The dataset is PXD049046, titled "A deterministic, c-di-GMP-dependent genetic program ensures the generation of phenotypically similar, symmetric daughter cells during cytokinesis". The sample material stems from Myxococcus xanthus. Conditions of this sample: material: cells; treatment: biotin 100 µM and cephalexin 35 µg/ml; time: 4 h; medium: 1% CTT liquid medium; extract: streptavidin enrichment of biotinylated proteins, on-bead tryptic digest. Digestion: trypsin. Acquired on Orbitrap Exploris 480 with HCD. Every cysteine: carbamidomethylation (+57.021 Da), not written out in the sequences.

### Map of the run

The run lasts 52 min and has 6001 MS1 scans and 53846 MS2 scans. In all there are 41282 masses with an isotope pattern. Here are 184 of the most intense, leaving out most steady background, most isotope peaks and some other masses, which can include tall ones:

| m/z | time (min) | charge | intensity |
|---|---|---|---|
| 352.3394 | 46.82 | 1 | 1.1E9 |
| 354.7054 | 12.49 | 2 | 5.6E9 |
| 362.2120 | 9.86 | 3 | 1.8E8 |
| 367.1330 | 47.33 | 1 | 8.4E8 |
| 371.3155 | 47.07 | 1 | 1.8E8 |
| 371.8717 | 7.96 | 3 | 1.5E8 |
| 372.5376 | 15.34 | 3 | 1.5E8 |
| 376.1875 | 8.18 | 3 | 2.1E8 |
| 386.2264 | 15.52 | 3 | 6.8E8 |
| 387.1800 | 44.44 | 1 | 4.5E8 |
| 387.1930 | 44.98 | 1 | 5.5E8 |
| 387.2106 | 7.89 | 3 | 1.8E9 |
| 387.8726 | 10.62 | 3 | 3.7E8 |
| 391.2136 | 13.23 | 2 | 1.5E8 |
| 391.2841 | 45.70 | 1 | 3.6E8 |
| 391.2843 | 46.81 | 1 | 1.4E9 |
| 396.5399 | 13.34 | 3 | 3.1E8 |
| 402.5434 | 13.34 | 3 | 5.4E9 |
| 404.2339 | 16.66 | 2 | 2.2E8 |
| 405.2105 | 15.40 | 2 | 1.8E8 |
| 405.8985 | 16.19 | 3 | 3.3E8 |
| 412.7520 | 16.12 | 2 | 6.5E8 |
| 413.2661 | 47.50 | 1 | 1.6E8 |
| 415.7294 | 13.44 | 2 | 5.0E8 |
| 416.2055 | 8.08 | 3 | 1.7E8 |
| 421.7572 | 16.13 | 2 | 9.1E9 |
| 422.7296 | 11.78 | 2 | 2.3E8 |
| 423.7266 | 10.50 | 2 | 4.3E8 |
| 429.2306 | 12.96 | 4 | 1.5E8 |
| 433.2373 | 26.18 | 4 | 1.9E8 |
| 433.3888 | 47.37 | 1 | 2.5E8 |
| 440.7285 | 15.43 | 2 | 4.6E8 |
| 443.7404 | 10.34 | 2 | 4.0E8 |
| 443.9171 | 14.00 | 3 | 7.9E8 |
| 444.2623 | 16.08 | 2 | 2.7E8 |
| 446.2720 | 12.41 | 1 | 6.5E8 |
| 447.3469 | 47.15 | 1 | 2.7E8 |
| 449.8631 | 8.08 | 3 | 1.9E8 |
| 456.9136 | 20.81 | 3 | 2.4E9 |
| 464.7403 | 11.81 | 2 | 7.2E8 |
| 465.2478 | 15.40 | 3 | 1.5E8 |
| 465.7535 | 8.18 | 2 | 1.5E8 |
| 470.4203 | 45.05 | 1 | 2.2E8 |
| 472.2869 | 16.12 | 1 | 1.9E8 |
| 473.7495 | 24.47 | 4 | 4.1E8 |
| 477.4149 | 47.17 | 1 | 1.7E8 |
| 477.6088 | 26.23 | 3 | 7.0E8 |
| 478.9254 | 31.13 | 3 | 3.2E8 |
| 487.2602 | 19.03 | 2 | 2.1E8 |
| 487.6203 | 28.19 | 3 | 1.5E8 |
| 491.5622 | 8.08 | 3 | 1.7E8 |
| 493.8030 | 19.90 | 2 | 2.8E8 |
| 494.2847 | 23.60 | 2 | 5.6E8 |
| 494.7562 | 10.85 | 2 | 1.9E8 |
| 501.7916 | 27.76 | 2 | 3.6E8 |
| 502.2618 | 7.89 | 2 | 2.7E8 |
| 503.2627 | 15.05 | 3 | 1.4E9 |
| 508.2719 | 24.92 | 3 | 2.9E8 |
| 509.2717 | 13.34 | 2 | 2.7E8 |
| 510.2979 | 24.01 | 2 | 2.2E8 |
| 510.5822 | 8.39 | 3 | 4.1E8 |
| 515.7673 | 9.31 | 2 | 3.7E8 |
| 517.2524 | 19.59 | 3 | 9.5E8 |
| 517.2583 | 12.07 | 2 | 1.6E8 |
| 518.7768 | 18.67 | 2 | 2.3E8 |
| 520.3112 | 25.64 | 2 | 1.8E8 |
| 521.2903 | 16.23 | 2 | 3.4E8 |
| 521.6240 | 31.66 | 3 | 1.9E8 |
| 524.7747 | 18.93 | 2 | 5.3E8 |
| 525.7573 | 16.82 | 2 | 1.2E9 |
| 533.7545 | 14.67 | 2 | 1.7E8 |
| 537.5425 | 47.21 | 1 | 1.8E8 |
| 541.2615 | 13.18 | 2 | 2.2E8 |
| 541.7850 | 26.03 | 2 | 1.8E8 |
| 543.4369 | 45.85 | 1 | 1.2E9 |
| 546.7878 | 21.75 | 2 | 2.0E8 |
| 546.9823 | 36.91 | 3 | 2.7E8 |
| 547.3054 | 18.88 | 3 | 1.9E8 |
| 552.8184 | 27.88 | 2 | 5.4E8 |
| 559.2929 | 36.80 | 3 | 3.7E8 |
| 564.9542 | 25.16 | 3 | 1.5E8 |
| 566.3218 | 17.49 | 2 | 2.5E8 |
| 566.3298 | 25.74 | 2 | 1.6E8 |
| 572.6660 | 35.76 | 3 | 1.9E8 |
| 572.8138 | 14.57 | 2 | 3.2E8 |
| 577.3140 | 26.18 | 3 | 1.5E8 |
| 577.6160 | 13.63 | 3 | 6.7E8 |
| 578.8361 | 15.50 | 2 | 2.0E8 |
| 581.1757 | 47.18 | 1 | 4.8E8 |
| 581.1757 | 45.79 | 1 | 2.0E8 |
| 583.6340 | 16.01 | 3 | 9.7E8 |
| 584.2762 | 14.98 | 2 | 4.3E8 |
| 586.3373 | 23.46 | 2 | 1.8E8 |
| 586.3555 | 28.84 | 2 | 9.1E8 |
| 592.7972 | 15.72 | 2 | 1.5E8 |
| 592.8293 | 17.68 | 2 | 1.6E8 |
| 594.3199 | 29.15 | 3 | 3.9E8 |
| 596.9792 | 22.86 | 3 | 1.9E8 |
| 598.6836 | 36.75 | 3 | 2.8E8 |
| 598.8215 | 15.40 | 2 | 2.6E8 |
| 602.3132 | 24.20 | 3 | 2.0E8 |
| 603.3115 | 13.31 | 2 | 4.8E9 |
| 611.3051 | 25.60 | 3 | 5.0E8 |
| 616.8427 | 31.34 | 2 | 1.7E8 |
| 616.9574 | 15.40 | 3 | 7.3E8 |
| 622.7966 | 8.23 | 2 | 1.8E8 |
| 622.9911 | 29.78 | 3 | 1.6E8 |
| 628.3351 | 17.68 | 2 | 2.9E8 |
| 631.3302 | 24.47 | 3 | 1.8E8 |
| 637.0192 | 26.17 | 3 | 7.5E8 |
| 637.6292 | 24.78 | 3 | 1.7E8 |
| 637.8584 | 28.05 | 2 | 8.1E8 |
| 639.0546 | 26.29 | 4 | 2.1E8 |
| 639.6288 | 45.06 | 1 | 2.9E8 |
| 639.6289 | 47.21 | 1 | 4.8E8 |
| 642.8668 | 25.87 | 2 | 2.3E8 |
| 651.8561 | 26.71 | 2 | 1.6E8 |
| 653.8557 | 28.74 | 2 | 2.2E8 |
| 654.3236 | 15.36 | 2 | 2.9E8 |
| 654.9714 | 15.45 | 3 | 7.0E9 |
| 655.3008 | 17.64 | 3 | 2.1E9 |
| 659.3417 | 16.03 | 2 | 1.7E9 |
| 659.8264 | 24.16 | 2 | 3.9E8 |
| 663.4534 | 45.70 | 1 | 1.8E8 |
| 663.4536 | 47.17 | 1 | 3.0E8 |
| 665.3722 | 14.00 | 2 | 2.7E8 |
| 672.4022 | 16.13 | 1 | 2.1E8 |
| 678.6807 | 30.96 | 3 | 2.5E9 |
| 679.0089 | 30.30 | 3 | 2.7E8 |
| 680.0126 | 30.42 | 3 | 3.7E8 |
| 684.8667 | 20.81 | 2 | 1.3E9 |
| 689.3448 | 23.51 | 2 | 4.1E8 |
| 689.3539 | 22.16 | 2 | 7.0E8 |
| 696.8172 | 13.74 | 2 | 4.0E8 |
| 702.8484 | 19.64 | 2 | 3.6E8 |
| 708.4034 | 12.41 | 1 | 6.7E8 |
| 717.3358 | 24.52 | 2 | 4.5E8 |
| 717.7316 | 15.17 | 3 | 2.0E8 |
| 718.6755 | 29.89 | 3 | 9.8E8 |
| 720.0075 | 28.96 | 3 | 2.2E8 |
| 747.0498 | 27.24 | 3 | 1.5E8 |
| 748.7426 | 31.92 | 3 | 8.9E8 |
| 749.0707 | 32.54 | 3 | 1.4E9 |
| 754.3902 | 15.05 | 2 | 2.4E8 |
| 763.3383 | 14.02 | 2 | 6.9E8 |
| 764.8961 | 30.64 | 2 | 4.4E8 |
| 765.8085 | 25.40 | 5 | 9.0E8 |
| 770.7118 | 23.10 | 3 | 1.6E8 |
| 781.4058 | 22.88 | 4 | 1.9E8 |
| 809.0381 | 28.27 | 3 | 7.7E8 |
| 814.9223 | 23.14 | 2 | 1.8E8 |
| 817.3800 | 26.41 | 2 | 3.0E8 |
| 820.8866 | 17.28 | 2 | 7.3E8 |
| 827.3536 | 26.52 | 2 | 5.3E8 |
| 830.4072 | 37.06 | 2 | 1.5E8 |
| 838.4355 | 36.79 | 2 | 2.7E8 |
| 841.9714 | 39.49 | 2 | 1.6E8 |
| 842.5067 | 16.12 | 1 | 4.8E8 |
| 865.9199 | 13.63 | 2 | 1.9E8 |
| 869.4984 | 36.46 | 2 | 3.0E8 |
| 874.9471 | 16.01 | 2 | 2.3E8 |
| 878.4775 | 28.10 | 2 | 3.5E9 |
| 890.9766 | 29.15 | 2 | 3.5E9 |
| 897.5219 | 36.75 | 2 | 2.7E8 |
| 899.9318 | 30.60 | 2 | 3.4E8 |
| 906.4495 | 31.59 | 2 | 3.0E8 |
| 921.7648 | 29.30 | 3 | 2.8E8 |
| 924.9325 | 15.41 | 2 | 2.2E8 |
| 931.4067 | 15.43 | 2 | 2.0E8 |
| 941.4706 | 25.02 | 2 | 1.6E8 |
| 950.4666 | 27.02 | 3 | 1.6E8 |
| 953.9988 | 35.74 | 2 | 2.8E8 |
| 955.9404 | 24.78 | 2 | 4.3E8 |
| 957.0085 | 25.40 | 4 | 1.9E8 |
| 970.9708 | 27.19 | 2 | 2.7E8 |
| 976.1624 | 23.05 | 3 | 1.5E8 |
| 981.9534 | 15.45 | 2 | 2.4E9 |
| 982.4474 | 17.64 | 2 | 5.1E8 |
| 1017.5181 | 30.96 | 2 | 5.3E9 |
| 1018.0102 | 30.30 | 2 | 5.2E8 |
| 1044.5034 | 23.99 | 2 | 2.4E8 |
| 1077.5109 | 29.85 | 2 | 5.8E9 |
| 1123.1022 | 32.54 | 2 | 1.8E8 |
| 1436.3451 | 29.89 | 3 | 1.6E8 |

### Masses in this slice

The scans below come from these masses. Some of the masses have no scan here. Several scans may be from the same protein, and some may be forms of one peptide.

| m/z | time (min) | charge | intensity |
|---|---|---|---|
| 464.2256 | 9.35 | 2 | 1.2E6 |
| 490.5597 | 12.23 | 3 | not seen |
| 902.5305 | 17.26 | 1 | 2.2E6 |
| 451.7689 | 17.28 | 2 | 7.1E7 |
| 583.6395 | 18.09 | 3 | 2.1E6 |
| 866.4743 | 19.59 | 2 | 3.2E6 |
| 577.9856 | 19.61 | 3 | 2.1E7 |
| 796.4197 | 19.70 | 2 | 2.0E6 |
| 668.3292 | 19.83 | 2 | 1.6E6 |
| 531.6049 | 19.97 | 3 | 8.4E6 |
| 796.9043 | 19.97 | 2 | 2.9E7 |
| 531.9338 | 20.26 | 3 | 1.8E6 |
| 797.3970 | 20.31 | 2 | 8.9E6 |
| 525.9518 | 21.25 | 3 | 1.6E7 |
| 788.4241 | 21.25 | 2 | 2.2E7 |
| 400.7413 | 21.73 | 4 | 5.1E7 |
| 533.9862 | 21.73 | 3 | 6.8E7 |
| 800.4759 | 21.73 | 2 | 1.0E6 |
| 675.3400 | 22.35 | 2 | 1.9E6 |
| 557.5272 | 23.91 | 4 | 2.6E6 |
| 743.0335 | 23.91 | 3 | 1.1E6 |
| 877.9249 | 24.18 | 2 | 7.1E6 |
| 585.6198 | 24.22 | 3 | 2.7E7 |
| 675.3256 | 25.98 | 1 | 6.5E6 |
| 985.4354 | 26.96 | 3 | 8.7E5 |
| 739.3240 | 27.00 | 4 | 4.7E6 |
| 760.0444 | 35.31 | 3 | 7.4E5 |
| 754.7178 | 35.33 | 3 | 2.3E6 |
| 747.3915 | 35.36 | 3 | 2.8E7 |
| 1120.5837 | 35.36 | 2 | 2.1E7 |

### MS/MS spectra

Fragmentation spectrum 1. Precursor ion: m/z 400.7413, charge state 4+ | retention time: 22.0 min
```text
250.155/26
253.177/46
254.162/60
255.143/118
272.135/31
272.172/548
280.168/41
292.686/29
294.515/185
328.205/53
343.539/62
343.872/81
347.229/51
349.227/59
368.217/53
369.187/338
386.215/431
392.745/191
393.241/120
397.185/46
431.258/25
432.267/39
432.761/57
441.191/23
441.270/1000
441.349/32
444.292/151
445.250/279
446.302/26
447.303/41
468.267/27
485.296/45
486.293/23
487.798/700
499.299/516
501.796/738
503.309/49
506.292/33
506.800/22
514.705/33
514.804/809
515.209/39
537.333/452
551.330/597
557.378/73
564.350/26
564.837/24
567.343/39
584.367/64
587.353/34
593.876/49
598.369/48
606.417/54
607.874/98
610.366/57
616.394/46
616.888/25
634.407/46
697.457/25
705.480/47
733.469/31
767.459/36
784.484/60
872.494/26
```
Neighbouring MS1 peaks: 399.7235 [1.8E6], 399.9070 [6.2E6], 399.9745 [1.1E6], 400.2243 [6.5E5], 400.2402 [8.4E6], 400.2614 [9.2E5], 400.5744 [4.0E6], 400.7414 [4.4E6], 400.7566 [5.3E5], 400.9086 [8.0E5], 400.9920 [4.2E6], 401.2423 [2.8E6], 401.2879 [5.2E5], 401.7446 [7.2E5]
Candidate: RPDPIRPGIVLNPR 0.99
Source protein: Lipoprotein (MXAN_2710, Q1D8U6)
Peak labels: y2 272.172 | y3 386.215 | y4 499.299 | y4²⁺ 250.155 | y5 598.369 | b2 254.162 | b3 369.187 | b6²⁺ 368.217 | b8²⁺ 445.250 | b9²⁺ 501.796 | b10²⁺ 551.330 | b11²⁺ 607.874 | y2-NH3 255.143 | internal PIRPGI 634.407

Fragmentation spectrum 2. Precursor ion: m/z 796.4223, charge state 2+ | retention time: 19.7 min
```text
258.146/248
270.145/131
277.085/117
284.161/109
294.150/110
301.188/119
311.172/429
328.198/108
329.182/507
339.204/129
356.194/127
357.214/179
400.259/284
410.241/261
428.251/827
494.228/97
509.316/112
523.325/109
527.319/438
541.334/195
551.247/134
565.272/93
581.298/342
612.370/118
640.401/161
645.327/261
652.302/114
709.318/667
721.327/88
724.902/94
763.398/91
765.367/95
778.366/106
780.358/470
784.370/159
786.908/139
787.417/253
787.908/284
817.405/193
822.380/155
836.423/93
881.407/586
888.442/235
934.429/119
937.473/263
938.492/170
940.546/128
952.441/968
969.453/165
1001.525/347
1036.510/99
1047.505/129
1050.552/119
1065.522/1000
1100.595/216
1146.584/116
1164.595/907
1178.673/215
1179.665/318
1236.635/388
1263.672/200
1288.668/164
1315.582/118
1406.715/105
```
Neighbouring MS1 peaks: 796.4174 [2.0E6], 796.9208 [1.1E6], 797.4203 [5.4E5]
Candidate: VASAVVIATAGTGAEM(+15.99)K 0.99
Source protein: Lipoprotein (MXAN_2710, Q1D8U6)
Peak labels: y2 294.150 | y4 494.228 | y5 551.247 | y6 652.302 | y7 709.318 | y8 780.358 | y9 881.407 | y10 952.441 | y11 1065.522 | y12 1164.595 | y13 1263.672 | b3 258.146 | b4 329.182 | b5 428.251 | b6 527.319 | b7 640.401 | b11 940.546 | y9-CH4SO 817.405 | y10-CH4SO 888.442 | y10-H2O 934.429 | y11-CH4SO 1001.525 | y11-H2O 1047.505 | y12-CH4SO 1100.595 | y12-H2O 1146.584 | b4-H2O 311.172 | b5-H2O 410.241 | b6-H2O 509.316 | a4 301.188 | a5 400.259 | prec-H2O²⁺ 787.417 | prec-NH3²⁺ 787.908 | internal EM(+15.99) 277.085 | internal SAVV 357.214

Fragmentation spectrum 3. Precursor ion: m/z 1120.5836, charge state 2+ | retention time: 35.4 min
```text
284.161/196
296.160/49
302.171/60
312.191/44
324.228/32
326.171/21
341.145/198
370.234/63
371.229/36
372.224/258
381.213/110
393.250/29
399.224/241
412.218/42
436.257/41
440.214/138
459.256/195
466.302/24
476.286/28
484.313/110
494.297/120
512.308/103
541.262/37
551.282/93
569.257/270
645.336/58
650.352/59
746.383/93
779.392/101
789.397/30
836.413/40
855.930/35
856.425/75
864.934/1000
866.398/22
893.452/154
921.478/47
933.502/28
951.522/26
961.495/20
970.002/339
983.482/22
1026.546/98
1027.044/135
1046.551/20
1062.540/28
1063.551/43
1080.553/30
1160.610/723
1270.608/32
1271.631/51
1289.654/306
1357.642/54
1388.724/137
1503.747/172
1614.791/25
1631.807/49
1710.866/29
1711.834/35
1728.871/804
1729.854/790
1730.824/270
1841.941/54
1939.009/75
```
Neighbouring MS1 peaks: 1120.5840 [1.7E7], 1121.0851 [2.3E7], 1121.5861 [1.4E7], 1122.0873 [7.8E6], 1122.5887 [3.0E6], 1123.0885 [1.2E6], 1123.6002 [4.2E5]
Candidate: TSLPLPQDVEPGIFTWSPQK 0.99
Source protein: Lipoprotein (MXAN_2710, Q1D8U6)
Peak labels: y3 372.224 | y4 459.256 | y5 645.336 | y6 746.383 | y7 893.452 | y9 1063.551 | y10 1160.610 | y11 1289.654 | y12 1388.724 | y13 1503.747 | y14 1631.807 | y15 1728.871 | y15²⁺ 864.934 | y16 1841.941 | y16²⁺ 921.478 | y17 1939.009 | y17²⁺ 970.002 | y18²⁺ 1026.546 | b3 302.171 | b4 399.224 | b5 512.308 | b9 951.522 | b10 1080.553 | y11-H2O 1271.631 | y14-NH3 1614.791 | y15-NH3 1711.834 | y15-H2O²⁺ 855.930 | y15-NH3²⁺ 856.425 | y17-NH3²⁺ 961.495 | b3-H2O 284.161 | b4-H2O 381.213 | b5-H2O 494.297 | b9-H2O 933.502 | b10-H2O 1062.540 | a4 371.229 | a5 484.313 | internal LPL 324.228 | internal VEP 326.171 | internal PQD 341.145 | internal PLPQ 436.257 | internal PQDV 440.214 | internal PLPQD 551.282 | internal PQDVE 569.257 | internal PLPQDV 650.352 | y18²⁺ M+1 1027.044

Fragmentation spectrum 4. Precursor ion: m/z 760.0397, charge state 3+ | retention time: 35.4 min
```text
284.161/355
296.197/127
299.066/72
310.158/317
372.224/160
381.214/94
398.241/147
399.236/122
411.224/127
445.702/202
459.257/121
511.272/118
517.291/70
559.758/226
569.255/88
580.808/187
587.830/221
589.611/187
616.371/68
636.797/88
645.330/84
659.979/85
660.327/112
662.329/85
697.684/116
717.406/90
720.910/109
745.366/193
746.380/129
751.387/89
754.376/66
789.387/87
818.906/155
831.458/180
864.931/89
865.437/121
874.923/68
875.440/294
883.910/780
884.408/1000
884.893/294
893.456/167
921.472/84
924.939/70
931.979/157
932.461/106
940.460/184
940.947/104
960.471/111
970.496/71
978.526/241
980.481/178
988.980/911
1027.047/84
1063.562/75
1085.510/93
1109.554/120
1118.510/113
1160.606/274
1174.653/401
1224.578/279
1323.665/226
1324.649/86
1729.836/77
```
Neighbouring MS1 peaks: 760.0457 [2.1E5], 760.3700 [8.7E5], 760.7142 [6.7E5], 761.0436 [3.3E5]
Compared with scan 3, the neutral mass is about 37.94 Da heavier. Recurring here: scan 3's y3, y4, y5, y6, y7, y9 and y10. Moved by the same mass, divided by the ion's charge: that scan's b10 to 1118.510, y15²⁺ to 883.910, y16²⁺ to 940.460, y17²⁺ to 988.980.
Candidate: TSLPLPQDVEPGIFTWSPQK plus a calcium ion in place of two protons (+37.947 Da), site not determined 0.90
Source protein: Lipoprotein (MXAN_2710, Q1D8U6)
Peak labels: y3 372.224 | y4 459.257 | y5 645.330 | y6 746.380 | y7 893.456 | y9 1063.562 | y10 1160.606 | y10²⁺ 580.808 | y15²⁺ 883.910 | y16²⁺ 940.460 | y17²⁺ 988.980 | b10 1118.510 | y7-H2O 875.440 | b3-H2O 284.161 | b4-H2O 381.214 | prec-NH3³⁺ 754.376 | y15²⁺ M+1 884.408

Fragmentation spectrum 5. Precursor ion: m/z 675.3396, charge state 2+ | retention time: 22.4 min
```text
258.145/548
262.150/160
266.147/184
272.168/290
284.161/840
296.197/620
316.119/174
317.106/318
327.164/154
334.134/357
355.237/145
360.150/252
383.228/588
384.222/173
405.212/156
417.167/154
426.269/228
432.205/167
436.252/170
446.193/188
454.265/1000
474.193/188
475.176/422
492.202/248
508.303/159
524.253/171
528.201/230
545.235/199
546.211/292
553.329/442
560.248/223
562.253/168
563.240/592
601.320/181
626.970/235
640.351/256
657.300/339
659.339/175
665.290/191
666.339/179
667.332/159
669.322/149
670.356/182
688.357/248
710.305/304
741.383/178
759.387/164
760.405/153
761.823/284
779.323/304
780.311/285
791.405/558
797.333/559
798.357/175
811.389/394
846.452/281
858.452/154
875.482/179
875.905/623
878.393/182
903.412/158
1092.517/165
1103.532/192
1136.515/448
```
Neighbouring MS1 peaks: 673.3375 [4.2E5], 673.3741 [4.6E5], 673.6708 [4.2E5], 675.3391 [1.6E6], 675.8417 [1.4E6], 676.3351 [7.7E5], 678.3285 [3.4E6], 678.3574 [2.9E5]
Candidate: AVSPVVSFAGTNSN 0.99
Source protein: Lipoprotein (MXAN_2710, Q1D8U6)
Peak labels: y3 334.134 | y5 492.202 | y6 563.240 | y7 710.305 | y8 797.333 | y11 1092.517 | b3 258.145 | b5 454.265 | b6 553.329 | b7 640.351 | b9 858.452 | y3-H2O 316.119 | y3-NH3 317.106 | y4-H2O 417.167 | y5-H2O 474.193 | y5-NH3 475.176 | y6-H2O 545.235 | y6-NH3 546.211 | y8-H2O 779.323 | y8-NH3 780.311 | y9-H2O 878.393 | b5-H2O 436.252 | a5 426.269 | prec-H2O²⁺ 666.339 | internal VSP-H2O 266.147 | internal VSP 284.161 | internal PVV 296.197 | internal GTNS 360.150 | internal VSPV 383.228 | internal VSFA 405.212

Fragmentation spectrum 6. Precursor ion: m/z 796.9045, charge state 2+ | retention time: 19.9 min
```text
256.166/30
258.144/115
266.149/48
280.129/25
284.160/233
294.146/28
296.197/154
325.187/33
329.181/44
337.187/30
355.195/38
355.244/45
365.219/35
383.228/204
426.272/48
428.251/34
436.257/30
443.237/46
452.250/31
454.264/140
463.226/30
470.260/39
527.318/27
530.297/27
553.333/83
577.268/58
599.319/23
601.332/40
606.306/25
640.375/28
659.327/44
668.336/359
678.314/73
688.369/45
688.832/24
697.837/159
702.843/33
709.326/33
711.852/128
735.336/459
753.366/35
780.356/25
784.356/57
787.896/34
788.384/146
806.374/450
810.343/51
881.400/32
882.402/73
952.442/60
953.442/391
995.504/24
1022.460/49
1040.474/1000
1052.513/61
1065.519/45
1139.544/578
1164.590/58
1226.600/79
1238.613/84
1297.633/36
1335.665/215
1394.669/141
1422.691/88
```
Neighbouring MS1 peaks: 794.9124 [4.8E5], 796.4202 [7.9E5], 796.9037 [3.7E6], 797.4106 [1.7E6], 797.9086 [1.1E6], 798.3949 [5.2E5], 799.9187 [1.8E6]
Against scan 5, this peptide measures about 243.13 Da heavier. The peaks in common include scan 5's b3, b5 and b6. Shifted by that mass: scan 5's y3 to 577.268 (y5 here), y5 to 735.336 (y7 here), y6 to 806.374 (y8 here), y7 to 953.442 (y9 here), y8 to 1040.474 (y10 here).
Candidate: AVSPVVSFAGTNSNSR 0.99
Source protein: Lipoprotein (MXAN_2710, Q1D8U6)
Peak labels: y4 463.226 | y5 577.268 | y6 678.314 | y7 735.336 | y8 806.374 | y9 953.442 | y10 1040.474 | y11 1139.544 | y12 1238.613 | y13 1335.665 | y13²⁺ 668.336 | y14 1422.691 | y14²⁺ 711.852 | b3 258.144 | b4 355.195 | b5 454.264 | b6 553.333 | y10-H2O 1022.460 | y13-H2O²⁺ 659.327 | y14-H2O²⁺ 702.843 | b4-H2O 337.187 | b5-H2O 436.257 | a5 426.272 | prec-H2O²⁺ 787.896 | prec-NH3²⁺ 788.384 | internal VSP-H2O 266.149 | internal VSP 284.160 | internal PVV 296.197 | internal VSPV 383.228 | internal PVVSF 530.297 | internal PVVSFA 601.332
Apparently also in the isolation window: VASAVVIATAGTGAEM(+15.99)K (2+, m/z 796.42): y2 294.146 | b4 329.181 | b5 428.251 | b6 527.318 | y8 780.356 | y9 881.400 | y10 952.442 | y11 1065.519 | y12 1164.590

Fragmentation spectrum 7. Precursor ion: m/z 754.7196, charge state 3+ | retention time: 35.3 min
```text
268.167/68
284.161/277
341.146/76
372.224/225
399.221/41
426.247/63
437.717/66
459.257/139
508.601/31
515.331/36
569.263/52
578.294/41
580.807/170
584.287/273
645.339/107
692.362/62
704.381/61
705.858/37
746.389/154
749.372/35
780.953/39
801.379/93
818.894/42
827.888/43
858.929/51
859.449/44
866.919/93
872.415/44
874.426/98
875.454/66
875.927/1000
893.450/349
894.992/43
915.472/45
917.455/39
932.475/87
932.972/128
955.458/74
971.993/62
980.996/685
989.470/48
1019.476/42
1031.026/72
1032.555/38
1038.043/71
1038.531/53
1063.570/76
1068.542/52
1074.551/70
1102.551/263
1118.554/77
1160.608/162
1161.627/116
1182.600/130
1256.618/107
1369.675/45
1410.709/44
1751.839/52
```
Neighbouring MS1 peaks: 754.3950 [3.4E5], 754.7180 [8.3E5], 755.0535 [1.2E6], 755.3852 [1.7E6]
Compared with scan 3, the neutral mass is about 21.98 Da heavier. Shared peaks include that scan's b4, y3, y4, y5, y6, y7, y9 and y10. Shifted by that mass, divided by the ion's charge: that scan's b10 to 1102.551, y15²⁺ to 875.927, y16²⁺ to 932.475, y17²⁺ to 980.996.
Candidate: TSLPLPQDVEPGIFTWSPQK, carrying a sodium ion in place of a proton (+21.982 Da) at an undetermined site 0.90
Source protein: Lipoprotein (MXAN_2710, Q1D8U6)
Peak labels: y3 372.224 | y4 459.257 | y5 645.339 | y6 746.389 | y7 893.450 | y9 1063.570 | y10 1160.608 | y10²⁺ 580.807 | y15²⁺ 875.927 | y16²⁺ 932.475 | y17²⁺ 980.996 | b4 399.221 | b8 874.426 | b10 1102.551 | b12 1256.618 | b13 1369.675 | y7-H2O 875.454 | y14-NH3²⁺ 818.894 | y15-H2O²⁺ 866.919 | y17-H2O²⁺ 971.993 | b3-H2O 284.161 | a10 1074.551 | internal PGI 268.167 | y16²⁺ M+1 932.972

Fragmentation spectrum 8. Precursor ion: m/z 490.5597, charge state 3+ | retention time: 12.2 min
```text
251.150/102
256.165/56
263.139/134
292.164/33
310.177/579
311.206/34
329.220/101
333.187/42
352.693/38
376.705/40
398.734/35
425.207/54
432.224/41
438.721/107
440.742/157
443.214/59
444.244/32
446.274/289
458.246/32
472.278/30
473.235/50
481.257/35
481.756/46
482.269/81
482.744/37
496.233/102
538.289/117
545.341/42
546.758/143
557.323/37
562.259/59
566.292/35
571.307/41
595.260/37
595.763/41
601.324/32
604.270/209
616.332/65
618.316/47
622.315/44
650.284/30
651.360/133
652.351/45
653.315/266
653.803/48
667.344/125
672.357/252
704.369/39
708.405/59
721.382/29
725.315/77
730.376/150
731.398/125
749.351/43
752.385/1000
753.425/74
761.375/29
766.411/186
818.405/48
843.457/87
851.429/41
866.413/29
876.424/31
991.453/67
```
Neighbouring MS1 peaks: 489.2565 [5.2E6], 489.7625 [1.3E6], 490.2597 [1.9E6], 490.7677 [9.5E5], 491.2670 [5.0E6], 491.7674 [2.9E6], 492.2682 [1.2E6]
Candidate: YVDTN(+0.98)GDGRWTGK 0.99
Source protein: Lipoprotein (MXAN_2710, Q1D8U6)
Peak labels: y6²⁺ 352.693 | y8 876.424 | y8²⁺ 438.721 | y9 991.453 | y9²⁺ 496.233 | y10²⁺ 546.758 | y11²⁺ 604.270 | y12²⁺ 653.803 | b2 263.139 | y11-H2O²⁺ 595.260 | y11-NH3²⁺ 595.763

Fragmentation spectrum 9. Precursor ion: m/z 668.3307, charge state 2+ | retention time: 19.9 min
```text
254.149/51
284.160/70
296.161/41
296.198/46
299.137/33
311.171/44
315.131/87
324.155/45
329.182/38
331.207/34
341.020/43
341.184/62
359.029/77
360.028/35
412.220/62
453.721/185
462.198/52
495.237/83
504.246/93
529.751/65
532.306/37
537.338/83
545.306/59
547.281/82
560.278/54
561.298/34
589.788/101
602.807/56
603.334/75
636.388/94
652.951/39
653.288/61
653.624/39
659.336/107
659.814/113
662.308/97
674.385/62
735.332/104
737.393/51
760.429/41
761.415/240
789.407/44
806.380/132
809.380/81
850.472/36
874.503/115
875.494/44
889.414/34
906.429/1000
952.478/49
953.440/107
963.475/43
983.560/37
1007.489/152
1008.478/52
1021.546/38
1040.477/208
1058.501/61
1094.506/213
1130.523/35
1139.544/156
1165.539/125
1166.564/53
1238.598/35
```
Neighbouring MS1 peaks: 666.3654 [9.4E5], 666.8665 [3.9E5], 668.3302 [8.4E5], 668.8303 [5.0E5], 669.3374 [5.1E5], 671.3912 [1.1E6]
Against scan 6, this peptide measures about 257.15 Da lighter. Recurring here: scan 6's y7, y8, y9, y10, y11 and y12.
Candidate: PVVSFAGTNSNSR 0.90
Source protein: Lipoprotein (MXAN_2710, Q1D8U6)
Peak labels: y7 735.332 | y8 806.380 | y9 953.440 | y10 1040.477 | y11 1139.544 | y12 1238.598 | b3 296.198 | prec-H2O²⁺ 659.336 | prec-NH3²⁺ 659.814

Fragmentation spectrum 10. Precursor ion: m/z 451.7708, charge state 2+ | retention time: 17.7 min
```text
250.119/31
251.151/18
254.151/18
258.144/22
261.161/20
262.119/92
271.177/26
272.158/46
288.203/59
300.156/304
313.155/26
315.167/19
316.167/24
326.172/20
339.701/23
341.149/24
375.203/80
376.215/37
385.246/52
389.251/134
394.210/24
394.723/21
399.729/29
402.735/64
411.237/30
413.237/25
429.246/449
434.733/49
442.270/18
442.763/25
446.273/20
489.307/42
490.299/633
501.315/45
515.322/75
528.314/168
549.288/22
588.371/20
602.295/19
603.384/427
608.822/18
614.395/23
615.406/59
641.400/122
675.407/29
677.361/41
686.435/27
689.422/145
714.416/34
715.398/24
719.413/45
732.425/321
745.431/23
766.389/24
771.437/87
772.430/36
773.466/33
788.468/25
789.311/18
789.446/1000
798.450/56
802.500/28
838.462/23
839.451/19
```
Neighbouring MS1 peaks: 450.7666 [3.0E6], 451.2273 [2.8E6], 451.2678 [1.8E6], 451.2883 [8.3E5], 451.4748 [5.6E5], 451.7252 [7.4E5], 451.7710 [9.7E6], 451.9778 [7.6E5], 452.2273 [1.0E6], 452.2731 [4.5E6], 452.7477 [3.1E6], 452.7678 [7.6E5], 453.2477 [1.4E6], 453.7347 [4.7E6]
Candidate: LGEITTLR 0.99
Source protein: Lipoprotein (MXAN_2710, Q1D8U6)
Peak labels: y2 288.203 | y3 389.251 | y4 490.299 | y5 603.384 | y6 732.425 | y7 789.446 | b3 300.156 | b4 413.237 | y2-NH3 271.177 | y6-H2O 714.416 | y6-NH3 715.398 | y7-H2O 771.437 | a3 272.158 | a4 385.246 | prec-H2O²⁺ 442.763
Apparently also in the isolation window: NFLVPQGK (2+, m/z 451.76): b2 262.119 | b3 375.203 | y4 429.246 | y5 528.314 | y6 641.400 | y7 788.468

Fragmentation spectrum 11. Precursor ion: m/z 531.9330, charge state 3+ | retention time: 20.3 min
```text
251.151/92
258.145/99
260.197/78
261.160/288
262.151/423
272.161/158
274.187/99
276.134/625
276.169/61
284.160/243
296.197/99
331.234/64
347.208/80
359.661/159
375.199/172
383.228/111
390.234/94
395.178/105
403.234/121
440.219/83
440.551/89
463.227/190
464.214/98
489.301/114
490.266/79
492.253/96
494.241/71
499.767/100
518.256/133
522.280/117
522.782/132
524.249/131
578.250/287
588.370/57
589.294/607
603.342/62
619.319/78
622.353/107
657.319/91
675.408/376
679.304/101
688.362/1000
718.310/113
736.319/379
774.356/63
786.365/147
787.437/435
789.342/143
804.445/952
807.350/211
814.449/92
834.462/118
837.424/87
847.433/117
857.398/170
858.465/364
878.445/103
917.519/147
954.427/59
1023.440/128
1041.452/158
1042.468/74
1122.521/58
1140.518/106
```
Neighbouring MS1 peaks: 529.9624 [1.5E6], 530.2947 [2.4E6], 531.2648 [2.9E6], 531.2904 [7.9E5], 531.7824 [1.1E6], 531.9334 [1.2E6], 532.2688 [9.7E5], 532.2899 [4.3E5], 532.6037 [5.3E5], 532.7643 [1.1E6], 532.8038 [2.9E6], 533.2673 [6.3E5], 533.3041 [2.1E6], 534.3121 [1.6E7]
Compared with scan 6, the neutral mass is about 0.98 Da heavier. Shared peaks include that scan's b3. Moved by the same mass: that scan's y4 to 464.214, y5 to 578.250, y6 to 679.304, y7 to 736.319, y8 to 807.350.
Candidate: AVSPVVSFAGTNSN(+0.98)SR 0.50; or AVSPVVSFAGTN(+0.98)SNSR 0.50
The peaks do not settle the modification site.
Source protein: Lipoprotein (MXAN_2710, Q1D8U6)
Peak labels for the leading candidate: y2 262.151 | y4 464.214 | y5 578.250 | y6 679.304 | y7 736.319 | y8 807.350 | y9 954.427 | y10 1041.452 | y11 1140.518 | b3 258.145 | b8 787.437 | b9 858.465 | y7-H2O 718.310 | y7-H2O²⁺ 359.661 | y8-H2O 789.342 | y8-H2O²⁺ 395.178 | y10-H2O 1023.440 | y11-H2O 1122.521 | b7-H2O 622.353 | internal FAG 276.134 | internal VSP 284.160 | internal PVV 296.197 | internal VSPV 383.228

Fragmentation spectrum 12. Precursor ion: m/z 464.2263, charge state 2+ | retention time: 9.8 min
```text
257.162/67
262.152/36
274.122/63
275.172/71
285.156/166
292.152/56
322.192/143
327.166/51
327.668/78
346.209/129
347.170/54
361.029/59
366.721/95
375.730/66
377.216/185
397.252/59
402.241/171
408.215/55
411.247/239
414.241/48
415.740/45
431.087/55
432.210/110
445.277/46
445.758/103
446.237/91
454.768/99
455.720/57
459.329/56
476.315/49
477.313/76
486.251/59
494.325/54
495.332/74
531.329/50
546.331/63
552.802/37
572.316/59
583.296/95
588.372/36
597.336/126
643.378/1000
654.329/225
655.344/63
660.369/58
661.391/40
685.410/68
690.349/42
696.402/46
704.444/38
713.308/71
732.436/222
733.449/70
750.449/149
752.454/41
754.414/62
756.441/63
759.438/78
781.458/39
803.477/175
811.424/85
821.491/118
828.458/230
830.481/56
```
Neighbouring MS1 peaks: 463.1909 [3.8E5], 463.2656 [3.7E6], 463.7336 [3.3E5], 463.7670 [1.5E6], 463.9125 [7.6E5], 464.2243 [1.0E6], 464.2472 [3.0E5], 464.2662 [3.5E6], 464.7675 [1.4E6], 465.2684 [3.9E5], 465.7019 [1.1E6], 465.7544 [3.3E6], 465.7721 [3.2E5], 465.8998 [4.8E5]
Candidate: CIAHVGDR 0.90
Source protein: Lipoprotein (MXAN_2710, Q1D8U6)
Peak labels: y3 347.170 | y4 446.237 | y5 583.296 | y5²⁺ 292.152 | y6 654.329 | y6²⁺ 327.668 | b2 274.122 | prec-NH3²⁺ 455.720
Apparently also in the isolation window: VGQPTVAGAK (2+, m/z 464.27): y3 275.172 | b3 285.156 | y4 346.209 | y5 445.277 | y7 643.378 | y9 828.458

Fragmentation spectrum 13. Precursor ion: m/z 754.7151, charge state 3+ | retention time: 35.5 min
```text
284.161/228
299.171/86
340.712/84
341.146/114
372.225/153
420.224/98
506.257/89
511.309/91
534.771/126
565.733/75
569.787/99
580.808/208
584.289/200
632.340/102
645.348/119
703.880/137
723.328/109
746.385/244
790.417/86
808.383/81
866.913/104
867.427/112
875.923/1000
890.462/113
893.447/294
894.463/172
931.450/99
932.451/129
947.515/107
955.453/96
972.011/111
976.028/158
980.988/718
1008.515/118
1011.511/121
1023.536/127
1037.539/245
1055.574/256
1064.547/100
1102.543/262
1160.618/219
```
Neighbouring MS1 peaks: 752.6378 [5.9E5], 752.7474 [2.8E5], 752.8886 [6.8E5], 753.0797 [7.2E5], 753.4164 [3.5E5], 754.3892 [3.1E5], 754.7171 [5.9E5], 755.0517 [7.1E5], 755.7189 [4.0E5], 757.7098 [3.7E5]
Candidate: TSLPLPQDVEPGIFTWSPQK, carrying a sodium ion in place of a proton (+21.982 Da) at an undetermined site 0.40
Source protein: Lipoprotein (MXAN_2710, Q1D8U6), if the peptide is right
Peak labels: y3 372.225 | y5 645.348 | y6 746.385 | y7 893.447 | y10 1160.618 | y10²⁺ 580.808 | y15²⁺ 875.923 | y16²⁺ 932.451 | y17²⁺ 980.988 | y18²⁺ 1037.539 | b10 1102.543 | y15-H2O²⁺ 866.913 | y15-NH3²⁺ 867.427 | b3-H2O 284.161

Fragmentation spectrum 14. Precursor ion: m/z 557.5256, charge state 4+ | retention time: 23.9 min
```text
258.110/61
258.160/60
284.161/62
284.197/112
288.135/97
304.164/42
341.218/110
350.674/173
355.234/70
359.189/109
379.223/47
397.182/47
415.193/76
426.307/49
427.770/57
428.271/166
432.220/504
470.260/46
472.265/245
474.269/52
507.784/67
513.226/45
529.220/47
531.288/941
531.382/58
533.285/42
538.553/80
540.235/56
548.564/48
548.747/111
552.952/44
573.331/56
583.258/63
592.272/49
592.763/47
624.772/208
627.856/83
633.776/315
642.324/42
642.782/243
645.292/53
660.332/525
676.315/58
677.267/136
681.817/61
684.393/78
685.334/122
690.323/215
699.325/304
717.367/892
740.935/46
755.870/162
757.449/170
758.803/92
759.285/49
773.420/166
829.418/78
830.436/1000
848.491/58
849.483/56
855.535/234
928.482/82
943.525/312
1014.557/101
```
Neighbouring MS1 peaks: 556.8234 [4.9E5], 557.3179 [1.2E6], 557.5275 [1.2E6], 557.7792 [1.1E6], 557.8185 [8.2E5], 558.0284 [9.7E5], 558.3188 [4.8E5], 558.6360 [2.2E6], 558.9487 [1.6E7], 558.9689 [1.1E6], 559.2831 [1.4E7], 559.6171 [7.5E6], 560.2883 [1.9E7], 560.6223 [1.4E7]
Candidate: WTGKN(+0.98)GQHDASTLIWVQER 0.90
Source protein: Lipoprotein (MXAN_2710, Q1D8U6)
Peak labels: y2 304.164 | y3 432.220 | y4 531.288 | y5 717.367 | y5²⁺ 359.189 | y6 830.436 | y7 943.525 | y7²⁺ 472.265 | b2 288.135 | b6 645.292 | b9²⁺ 513.226 | b10²⁺ 548.747 | b12²⁺ 642.782 | b13²⁺ 699.325 | b14²⁺ 755.870 | y3-NH3 415.193 | y5-NH3²⁺ 350.674 | b10-NH3²⁺ 540.235 | b11-H2O²⁺ 583.258 | b12-H2O²⁺ 633.776 | b13-H2O²⁺ 690.323 | internal QE 258.110

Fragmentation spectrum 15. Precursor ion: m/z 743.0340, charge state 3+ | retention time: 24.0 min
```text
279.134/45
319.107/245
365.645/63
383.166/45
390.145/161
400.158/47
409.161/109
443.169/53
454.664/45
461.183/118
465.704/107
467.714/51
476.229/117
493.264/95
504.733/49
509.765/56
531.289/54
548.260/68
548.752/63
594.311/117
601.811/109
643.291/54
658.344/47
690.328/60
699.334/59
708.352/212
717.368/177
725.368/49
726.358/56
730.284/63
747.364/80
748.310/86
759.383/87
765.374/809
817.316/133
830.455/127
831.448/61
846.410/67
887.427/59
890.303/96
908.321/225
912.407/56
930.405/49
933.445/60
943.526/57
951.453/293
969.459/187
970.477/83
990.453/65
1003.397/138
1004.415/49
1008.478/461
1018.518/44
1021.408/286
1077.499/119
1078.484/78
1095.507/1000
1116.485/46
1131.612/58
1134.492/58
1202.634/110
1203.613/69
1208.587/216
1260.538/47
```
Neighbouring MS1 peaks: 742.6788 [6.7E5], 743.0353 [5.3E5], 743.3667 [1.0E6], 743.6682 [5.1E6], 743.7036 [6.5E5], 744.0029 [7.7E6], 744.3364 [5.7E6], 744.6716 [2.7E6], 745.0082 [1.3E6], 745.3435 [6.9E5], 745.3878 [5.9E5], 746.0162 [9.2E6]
Same neutral mass as scan 14, in a different charge state and at about the same time. Shared peaks include that scan's b10²⁺, b13²⁺, y4, y5, y6 and y7.
Candidate: WTGKN(+0.98)GQHDASTLIWVQER 0.80
Source protein: Lipoprotein (MXAN_2710, Q1D8U6), if the peptide is right
Peak labels: y4 531.289 | y5 717.368 | y6 830.455 | y7 943.526 | y9 1131.612 | y10 1202.634 | y17²⁺ 970.477 | b10²⁺ 548.752 | b13²⁺ 699.334 | y16-NH3²⁺ 933.445 | b10-H2O 1078.484 | b13-H2O²⁺ 690.328 | b14-NH3²⁺ 747.364

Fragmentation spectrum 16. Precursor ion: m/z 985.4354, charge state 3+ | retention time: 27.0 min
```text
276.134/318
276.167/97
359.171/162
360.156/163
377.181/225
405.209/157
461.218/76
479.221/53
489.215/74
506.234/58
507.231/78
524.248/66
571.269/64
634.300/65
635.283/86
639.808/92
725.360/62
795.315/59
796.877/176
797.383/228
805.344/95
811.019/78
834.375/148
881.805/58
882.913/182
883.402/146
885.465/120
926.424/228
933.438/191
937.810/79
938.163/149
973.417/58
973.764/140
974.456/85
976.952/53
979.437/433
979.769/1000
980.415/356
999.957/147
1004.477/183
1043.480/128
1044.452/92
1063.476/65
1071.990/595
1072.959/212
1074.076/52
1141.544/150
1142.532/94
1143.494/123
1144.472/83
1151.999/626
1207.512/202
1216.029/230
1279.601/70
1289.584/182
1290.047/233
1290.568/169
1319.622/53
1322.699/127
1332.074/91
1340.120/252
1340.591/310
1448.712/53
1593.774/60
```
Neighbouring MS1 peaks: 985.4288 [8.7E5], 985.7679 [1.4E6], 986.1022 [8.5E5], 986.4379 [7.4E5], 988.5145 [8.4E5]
Candidate: QFTFQCGSFSGDGSGLHHAVGAWDETR 0.99
Source protein: Lipoprotein (MXAN_2710, Q1D8U6)
Peak labels: y2 276.167 | y3 405.209 | y7 834.375 | y8 933.438 | y9 1004.477 | y10 1141.544 | y10²⁺ 571.269 | y11²⁺ 639.808 | y13 1448.712 | y15²⁺ 796.877 | y17²⁺ 882.913 | y18²⁺ 926.424 | y19²⁺ 999.957 | y20²⁺ 1043.480 | y21²⁺ 1071.990 | y22²⁺ 1151.999 | y23²⁺ 1216.029 | y24²⁺ 1289.584 | b2 276.134 | b3 377.181 | b4 524.248 | y21-NH3²⁺ 1063.476 | y22-NH3²⁺ 1143.494 | y23-NH3²⁺ 1207.512 | b3-H2O 359.171 | b3-NH3 360.156 | b4-H2O 506.234 | b4-NH3 507.231 | b5-H2O 634.300 | b5-NH3 635.283 | b6-NH3 795.315 | prec-H2O³⁺ 979.437 | prec-NH3³⁺ 979.769 | y15²⁺ M+1 797.383

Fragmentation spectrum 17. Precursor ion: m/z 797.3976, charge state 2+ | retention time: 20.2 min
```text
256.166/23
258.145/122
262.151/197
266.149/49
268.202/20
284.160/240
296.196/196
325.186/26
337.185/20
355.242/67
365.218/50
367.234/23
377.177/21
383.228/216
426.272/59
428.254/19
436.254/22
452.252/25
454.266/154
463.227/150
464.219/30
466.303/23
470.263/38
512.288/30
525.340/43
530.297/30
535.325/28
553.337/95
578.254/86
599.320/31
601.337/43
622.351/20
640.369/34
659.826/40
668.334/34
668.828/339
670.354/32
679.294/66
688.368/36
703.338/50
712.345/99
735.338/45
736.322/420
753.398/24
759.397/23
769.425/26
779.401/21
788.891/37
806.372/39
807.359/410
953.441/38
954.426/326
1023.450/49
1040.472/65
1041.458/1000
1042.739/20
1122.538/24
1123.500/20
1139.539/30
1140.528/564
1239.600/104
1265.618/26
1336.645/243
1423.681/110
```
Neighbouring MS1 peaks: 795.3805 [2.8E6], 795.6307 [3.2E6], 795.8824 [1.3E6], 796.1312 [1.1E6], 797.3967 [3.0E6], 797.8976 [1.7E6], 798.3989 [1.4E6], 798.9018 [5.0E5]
Compared with scan 6, this peptide measures about 0.99 Da heavier. Shared peaks include scan 6's b3, b5 and b6. Moved by the same mass: scan 6's y5 to 578.254, y6 to 679.294, y7 to 736.322, y8 to 807.359, y9 to 954.426.
Candidate: AVSPVVSFAGTNSN(+0.98)SR 0.80; or AVSPVVSFAGTN(+0.98)SNSR 0.20
The peaks do not settle the modification site.
Source protein: Lipoprotein (MXAN_2710, Q1D8U6)
Peak labels for the leading candidate: y2 262.151 | y3 377.177 | y5 578.254 | y6 679.294 | y7 736.322 | y8 807.359 | y9 954.426 | y10 1041.458 | y11 1140.528 | y12 1239.600 | y13 1336.645 | y13²⁺ 668.828 | y14 1423.681 | y14²⁺ 712.345 | b3 258.145 | b5 454.266 | b6 553.337 | b7 640.369 | y10-H2O 1023.450 | y11-NH3 1123.500 | y13-H2O²⁺ 659.826 | y14-H2O²⁺ 703.338 | b4-H2O 337.185 | b5-H2O 436.254 | b6-H2O 535.325 | b7-H2O 622.351 | b8-H2O 769.425 | a5 426.272 | a6 525.340 | prec-NH3²⁺ 788.891 | internal VSP-H2O 266.149 | internal VSP 284.160 | internal PVV 296.196 | internal VSPV 383.228 | internal PVVSF 530.297 | internal PVVSFA 601.337

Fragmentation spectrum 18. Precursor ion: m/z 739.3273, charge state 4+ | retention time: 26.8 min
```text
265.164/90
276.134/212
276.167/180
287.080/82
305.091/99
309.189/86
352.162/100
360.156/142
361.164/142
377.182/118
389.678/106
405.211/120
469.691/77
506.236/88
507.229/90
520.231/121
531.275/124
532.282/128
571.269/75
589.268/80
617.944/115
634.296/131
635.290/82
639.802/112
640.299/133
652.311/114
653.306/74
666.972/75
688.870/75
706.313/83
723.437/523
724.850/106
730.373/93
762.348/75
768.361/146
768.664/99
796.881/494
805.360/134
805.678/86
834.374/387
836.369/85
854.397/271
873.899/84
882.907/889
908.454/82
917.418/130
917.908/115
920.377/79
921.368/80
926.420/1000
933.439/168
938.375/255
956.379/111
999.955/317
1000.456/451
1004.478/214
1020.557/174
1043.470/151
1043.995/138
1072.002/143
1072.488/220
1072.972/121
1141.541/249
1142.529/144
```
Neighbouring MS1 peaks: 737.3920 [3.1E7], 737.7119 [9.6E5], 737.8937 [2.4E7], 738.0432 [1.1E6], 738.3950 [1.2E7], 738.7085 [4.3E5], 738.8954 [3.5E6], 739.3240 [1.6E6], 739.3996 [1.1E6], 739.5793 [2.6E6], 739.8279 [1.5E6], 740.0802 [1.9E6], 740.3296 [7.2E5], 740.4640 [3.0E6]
Same neutral mass as scan 16, in a different charge state and at about the same time. Recurring here: scan 16's y10, y10²⁺, y11²⁺, y15²⁺, y17²⁺, y18²⁺, y19²⁺ and y20²⁺.
Candidate: QFTFQCGSFSGDGSGLHHAVGAWDETR 0.99
Source protein: Lipoprotein (MXAN_2710, Q1D8U6)
Peak labels: y2 276.167 | y3 405.211 | y4 520.231 | y5 706.313 | y7 834.374 | y8 933.439 | y9 1004.478 | y10 1141.541 | y10²⁺ 571.269 | y11²⁺ 639.802 | y13²⁺ 724.850 | y14²⁺ 768.361 | y15²⁺ 796.881 | y16²⁺ 854.397 | y17²⁺ 882.907 | y18²⁺ 926.420 | y18³⁺ 617.944 | y19²⁺ 999.955 | y19³⁺ 666.972 | y20²⁺ 1043.470 | b2 276.134 | b3 377.182 | b5 652.311 | b8 956.379 | y17-H2O²⁺ 873.899 | y18-H2O²⁺ 917.418 | y18-NH3²⁺ 917.908 | b3-NH3 360.156 | b4-H2O 506.236 | b4-NH3 507.229 | b5-H2O 634.296 | b5-NH3 635.290 | b8-H2O 938.375 | internal CGS-H2O 287.080 | internal CGS 305.091 | y11²⁺ M+1 640.299 | y19²⁺ M+1 1000.456

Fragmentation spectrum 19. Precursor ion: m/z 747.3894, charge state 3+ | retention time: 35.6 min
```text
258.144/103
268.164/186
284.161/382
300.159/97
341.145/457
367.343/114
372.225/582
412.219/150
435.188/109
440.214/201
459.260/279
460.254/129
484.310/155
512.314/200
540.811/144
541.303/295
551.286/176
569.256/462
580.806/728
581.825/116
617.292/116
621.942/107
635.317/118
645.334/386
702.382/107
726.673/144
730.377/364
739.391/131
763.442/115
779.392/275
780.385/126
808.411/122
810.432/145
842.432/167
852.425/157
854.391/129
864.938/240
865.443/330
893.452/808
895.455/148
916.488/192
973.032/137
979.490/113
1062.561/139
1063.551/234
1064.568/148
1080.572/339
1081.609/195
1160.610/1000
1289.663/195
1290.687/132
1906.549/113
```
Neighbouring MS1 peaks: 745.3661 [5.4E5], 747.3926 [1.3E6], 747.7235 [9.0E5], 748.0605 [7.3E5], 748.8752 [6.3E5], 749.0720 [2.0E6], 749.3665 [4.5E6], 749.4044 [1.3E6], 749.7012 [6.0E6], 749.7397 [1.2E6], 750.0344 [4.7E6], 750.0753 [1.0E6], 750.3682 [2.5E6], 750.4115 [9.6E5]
The same neutral mass as scan 3, at another charge and at about the same time. The peaks in common include that scan's y3, y4, y5, y7, y9, y10, y11 and y15²⁺.
Candidate: TSLPLPQDVEPGIFTWSPQK 0.90
Source protein: Lipoprotein (MXAN_2710, Q1D8U6)
Peak labels: y3 372.225 | y4 459.260 | y5 645.334 | y7 893.452 | y9 1063.551 | y10 1160.610 | y10²⁺ 580.806 | y11 1289.663 | y15²⁺ 864.938 | b5 512.314 | b10 1080.572 | y2-NH3 258.144 | b3-H2O 284.161 | b10-H2O 1062.561 | a5 484.310 | internal PGI 268.164 | internal PQD 341.145 | internal PQDV 440.214 | internal PLPQD 551.286 | internal PQDVE 569.256 | y15²⁺ M+1 865.443

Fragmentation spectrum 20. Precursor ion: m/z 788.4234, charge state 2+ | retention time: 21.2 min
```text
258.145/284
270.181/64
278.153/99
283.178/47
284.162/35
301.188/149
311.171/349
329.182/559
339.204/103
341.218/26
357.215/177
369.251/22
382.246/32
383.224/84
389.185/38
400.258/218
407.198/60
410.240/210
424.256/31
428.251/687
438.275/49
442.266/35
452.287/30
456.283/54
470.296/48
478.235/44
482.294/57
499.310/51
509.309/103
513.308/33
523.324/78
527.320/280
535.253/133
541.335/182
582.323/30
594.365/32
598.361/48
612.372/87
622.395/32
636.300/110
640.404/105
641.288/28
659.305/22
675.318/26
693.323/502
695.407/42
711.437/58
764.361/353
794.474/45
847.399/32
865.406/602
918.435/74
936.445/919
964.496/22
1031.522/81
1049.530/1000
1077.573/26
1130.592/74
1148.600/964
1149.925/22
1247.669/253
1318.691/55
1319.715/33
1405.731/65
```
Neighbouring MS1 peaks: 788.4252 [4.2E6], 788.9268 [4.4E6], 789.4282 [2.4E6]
Relative to scan 2, this peptide measures about 16.00 Da lighter. Shared peaks include scan 2's b3, b4, b5, b6 and b7. Shifted by that mass: scan 2's y2 to 278.153, y4 to 478.235, y5 to 535.253, y6 to 636.300, y7 to 693.323.
Candidate: VASAVVIATAGTGAEMK 0.99
Source protein: Lipoprotein (MXAN_2710, Q1D8U6)
Peak labels: y2 278.153 | y3 407.198 | y4 478.235 | y5 535.253 | y6 636.300 | y7 693.323 | y8 764.361 | y9 865.406 | y10 936.445 | y11 1049.530 | y12 1148.600 | y13 1247.669 | y14 1318.691 | y15 1405.731 | b3 258.145 | b4 329.182 | b5 428.251 | b6 527.320 | b7 640.404 | b8 711.437 | y3-H2O 389.185 | y7-H2O 675.318 | y9-H2O 847.399 | y10-H2O 918.435 | y11-H2O 1031.522 | y12-H2O 1130.592 | b4-H2O 311.171 | b5-H2O 410.240 | b6-H2O 509.309 | b7-H2O 622.395 | b9-H2O 794.474 | a4 301.188 | a5 400.258 | internal AVV 270.181 | internal SAVV 357.215

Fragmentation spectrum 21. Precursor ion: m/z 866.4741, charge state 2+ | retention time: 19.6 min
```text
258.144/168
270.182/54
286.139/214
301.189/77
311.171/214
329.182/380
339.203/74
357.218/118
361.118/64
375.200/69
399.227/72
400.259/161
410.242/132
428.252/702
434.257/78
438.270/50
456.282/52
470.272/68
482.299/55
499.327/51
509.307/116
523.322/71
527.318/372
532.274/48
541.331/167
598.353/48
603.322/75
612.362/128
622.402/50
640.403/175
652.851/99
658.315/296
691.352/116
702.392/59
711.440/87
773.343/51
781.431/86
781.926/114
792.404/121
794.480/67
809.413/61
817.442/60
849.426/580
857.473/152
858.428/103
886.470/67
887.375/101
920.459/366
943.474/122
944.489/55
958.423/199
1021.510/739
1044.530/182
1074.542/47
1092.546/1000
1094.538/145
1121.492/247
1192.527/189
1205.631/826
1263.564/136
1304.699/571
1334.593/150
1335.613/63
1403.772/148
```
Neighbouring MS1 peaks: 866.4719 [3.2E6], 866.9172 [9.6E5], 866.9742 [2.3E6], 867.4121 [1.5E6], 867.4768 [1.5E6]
Relative to scan 20, the neutral mass is about 156.10 Da heavier. Shared peaks include that scan's b3, b4, b5, b6, b7 and b8. Shifted by that mass: that scan's y2 to 434.257 (y3 here), y5 to 691.352 (y6 here), y6 to 792.404 (y7 here), y7 to 849.426 (y8 here), y8 to 920.459 (y9 here).
Candidate: VASAVVIATAGTGAEMKR 0.99
Source protein: Lipoprotein (MXAN_2710, Q1D8U6)
Peak labels: y3 434.257 | y6 691.352 | y7 792.404 | y8 849.426 | y9 920.459 | y10 1021.510 | y11 1092.546 | y12 1205.631 | y12²⁺ 603.322 | y13 1304.699 | y13²⁺ 652.851 | y14 1403.772 | y14²⁺ 702.392 | y16²⁺ 781.431 | b3 258.144 | b4 329.182 | b5 428.252 | b6 527.318 | b7 640.403 | b8 711.440 | y11-H2O 1074.542 | b4-H2O 311.171 | b5-H2O 410.242 | b6-H2O 509.307 | b9-H2O 794.480 | a4 301.189 | a5 400.259 | a6 499.327 | prec-H2O²⁺ 857.473 | internal AVV 270.182 | y16²⁺ M+1 781.926
Apparently also in the isolation window: DAVIAAAYANDPADAER (2+, m/z 866.92): b3 286.139 | y3 375.200 | b4 399.227 | y6 658.315 | y7 773.343 | y9 958.423 | y10 1121.492 | y11 1192.527 | y12 1263.564 | y13 1334.593

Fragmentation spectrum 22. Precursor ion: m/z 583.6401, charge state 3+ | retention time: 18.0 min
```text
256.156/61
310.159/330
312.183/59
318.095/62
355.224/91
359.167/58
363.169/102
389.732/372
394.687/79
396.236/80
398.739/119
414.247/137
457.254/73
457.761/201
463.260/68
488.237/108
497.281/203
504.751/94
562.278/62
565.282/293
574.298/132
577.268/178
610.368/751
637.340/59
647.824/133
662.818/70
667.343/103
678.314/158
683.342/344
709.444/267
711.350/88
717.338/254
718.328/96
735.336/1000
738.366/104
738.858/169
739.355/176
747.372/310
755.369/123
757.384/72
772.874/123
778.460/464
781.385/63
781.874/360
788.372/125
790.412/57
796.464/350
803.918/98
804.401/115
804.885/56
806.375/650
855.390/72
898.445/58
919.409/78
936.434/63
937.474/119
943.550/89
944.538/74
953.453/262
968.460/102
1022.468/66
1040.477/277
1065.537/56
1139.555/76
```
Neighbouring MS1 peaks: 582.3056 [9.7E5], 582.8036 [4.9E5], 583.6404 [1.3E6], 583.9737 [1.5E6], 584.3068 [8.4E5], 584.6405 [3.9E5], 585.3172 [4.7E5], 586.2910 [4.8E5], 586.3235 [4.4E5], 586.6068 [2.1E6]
Relative to scan 6, this peptide measures about 156.10 Da heavier. Shared peaks include scan 6's y5, y6, y7, y8, y9, y10 and y11. Moved by the same mass: scan 6's b3 to 414.247 (b4 here), b5 to 610.368 (b6 here), b6 to 709.444 (b7 here).
Candidate: RAVSPVVSFAGTNSNSR 0.99
Source protein: Lipoprotein (MXAN_2710, Q1D8U6)
Peak labels: y5 577.268 | y6 678.314 | y7 735.336 | y8 806.375 | y9 953.453 | y10 1040.477 | y11 1139.555 | b4 414.247 | b5²⁺ 256.156 | b6 610.368 | b7 709.444 | b7²⁺ 355.224 | b8 796.464 | b8²⁺ 398.739 | b9 943.550 | y3-NH3 359.167 | y7-H2O 717.338 | y8-H2O 788.372 | y8-H2O²⁺ 394.687 | y9-NH3 936.434 | y10-H2O 1022.468 | b4-H2O 396.236 | b8-H2O 778.460 | b8-H2O²⁺ 389.732 | b9-H2O²⁺ 463.260 | internal SFAG 363.169

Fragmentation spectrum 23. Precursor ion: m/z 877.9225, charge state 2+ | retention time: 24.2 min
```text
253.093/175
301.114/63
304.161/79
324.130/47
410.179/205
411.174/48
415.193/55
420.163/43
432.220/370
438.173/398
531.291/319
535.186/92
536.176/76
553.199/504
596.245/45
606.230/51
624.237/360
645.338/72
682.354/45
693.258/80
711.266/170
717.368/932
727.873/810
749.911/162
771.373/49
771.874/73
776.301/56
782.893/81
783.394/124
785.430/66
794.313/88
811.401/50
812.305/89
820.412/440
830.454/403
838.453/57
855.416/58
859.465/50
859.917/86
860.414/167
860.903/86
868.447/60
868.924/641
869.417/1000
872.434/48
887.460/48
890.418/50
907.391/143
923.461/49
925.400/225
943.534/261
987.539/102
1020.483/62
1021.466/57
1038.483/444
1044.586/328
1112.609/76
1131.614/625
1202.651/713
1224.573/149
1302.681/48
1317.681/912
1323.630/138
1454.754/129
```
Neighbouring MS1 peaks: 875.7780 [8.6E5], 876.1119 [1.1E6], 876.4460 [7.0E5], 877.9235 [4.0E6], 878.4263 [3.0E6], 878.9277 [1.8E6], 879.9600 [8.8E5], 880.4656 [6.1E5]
Relative to scan 14, the neutral mass is about 472.24 Da lighter. Recurring here: scan 14's y2, y3, y4, y5, y6 and y7.
Candidate: N(+0.98)GQHDASTLIWVQER 0.99
Source protein: Lipoprotein (MXAN_2710, Q1D8U6)
Peak labels: y2 304.161 | y3 432.220 | y4 531.291 | y5 717.368 | y6 830.454 | y7 943.534 | y8 1044.586 | y9 1131.614 | y10 1202.651 | y11 1317.681 | y12²⁺ 727.873 | y14²⁺ 820.412 | b3 301.114 | b4 438.173 | b5 553.199 | b6 624.237 | b7 711.266 | b9 925.400 | b10 1038.483 | b11 1224.573 | b12 1323.630 | y3-NH3 415.193 | y13-H2O²⁺ 782.893 | y13-NH3²⁺ 783.394 | y14-H2O²⁺ 811.401 | b4-H2O 420.163 | b5-H2O 535.186 | b5-NH3 536.176 | b6-H2O 606.230 | b7-H2O 693.258 | b8-H2O 794.313 | b9-H2O 907.391 | b10-H2O 1020.483 | b10-NH3 1021.466 | a4 410.179 | a6 596.245 | prec-H2O²⁺ 868.924 | prec-NH3²⁺ 869.417 | internal HD 253.093 | internal HDA 324.130

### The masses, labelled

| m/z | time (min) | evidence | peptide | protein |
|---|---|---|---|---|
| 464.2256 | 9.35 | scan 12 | CIAHVGDR | Lipoprotein (Q1D8U6) |
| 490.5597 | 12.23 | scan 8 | YVDTN(+0.98)GDGRWTGK | Lipoprotein (Q1D8U6) |
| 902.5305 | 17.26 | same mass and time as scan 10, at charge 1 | LGEITTLR | Lipoprotein (Q1D8U6) |
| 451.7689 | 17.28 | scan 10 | LGEITTLR | Lipoprotein (Q1D8U6) |
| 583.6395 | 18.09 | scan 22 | RAVSPVVSFAGTNSNSR | Lipoprotein (Q1D8U6) |
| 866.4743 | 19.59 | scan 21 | VASAVVIATAGTGAEMKR | Lipoprotein (Q1D8U6) |
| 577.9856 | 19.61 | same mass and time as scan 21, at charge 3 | VASAVVIATAGTGAEMKR | Lipoprotein (Q1D8U6) |
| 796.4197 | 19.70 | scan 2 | VASAVVIATAGTGAEM(+15.99)K | Lipoprotein (Q1D8U6) |
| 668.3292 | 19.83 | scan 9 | PVVSFAGTNSNSR | Lipoprotein (Q1D8U6) |
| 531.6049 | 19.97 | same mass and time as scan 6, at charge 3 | AVSPVVSFAGTNSNSR | Lipoprotein (Q1D8U6) |
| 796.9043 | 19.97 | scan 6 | AVSPVVSFAGTNSNSR | Lipoprotein (Q1D8U6) |
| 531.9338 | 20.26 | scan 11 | AVSPVVSFAGTNSN(+0.98)SR (site uncertain) | Lipoprotein (Q1D8U6) |
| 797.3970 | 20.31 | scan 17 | AVSPVVSFAGTNSN(+0.98)SR (site uncertain) | Lipoprotein (Q1D8U6) |
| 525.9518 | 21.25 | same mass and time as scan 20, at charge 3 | VASAVVIATAGTGAEMK | Lipoprotein (Q1D8U6) |
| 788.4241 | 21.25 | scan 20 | VASAVVIATAGTGAEMK | Lipoprotein (Q1D8U6) |
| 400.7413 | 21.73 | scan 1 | RPDPIRPGIVLNPR | Lipoprotein (Q1D8U6) |
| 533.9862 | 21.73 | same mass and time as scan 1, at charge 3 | RPDPIRPGIVLNPR | Lipoprotein (Q1D8U6) |
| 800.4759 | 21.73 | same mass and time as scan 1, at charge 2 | RPDPIRPGIVLNPR | Lipoprotein (Q1D8U6) |
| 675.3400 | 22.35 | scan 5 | AVSPVVSFAGTNSN | Lipoprotein (Q1D8U6) |
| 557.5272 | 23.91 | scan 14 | WTGKN(+0.98)GQHDASTLIWVQER | Lipoprotein (Q1D8U6) |
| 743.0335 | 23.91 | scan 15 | WTGKN(+0.98)GQHDASTLIWVQER (uncertain) | Lipoprotein (Q1D8U6), if the peptide is right |
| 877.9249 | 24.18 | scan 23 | N(+0.98)GQHDASTLIWVQER | Lipoprotein (Q1D8U6) |
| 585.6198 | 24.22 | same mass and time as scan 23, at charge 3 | N(+0.98)GQHDASTLIWVQER | Lipoprotein (Q1D8U6) |
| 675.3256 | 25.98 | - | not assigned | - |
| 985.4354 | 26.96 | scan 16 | QFTFQCGSFSGDGSGLHHAVGAWDETR | Lipoprotein (Q1D8U6) |
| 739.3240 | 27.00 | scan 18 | QFTFQCGSFSGDGSGLHHAVGAWDETR | Lipoprotein (Q1D8U6) |
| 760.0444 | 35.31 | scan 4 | TSLPLPQDVEPGIFTWSPQK + a calcium ion in place of two protons (+37.947 Da) (site open) | Lipoprotein (Q1D8U6) |
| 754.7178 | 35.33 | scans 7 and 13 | TSLPLPQDVEPGIFTWSPQK + a sodium ion in place of a proton (+21.982 Da) (site open) | Lipoprotein (Q1D8U6) |
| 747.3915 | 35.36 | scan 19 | TSLPLPQDVEPGIFTWSPQK | Lipoprotein (Q1D8U6) |
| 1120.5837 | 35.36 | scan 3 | TSLPLPQDVEPGIFTWSPQK | Lipoprotein (Q1D8U6) |

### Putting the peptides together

- Scans 1, 2, 3, 4, 5, 6, 7, 8, 9, 10, 11, 12, 14, 16, 17, 18, 19, 20, 21, 22 and 23: 14 peptides of Lipoprotein (MXAN_2710, Q1D8U6). These scans cover residues 58-65, 119-179, 189-196, 235-254, 296-309 and 362-389 of its 531 residues. Scans 13 and 15 may belong here too.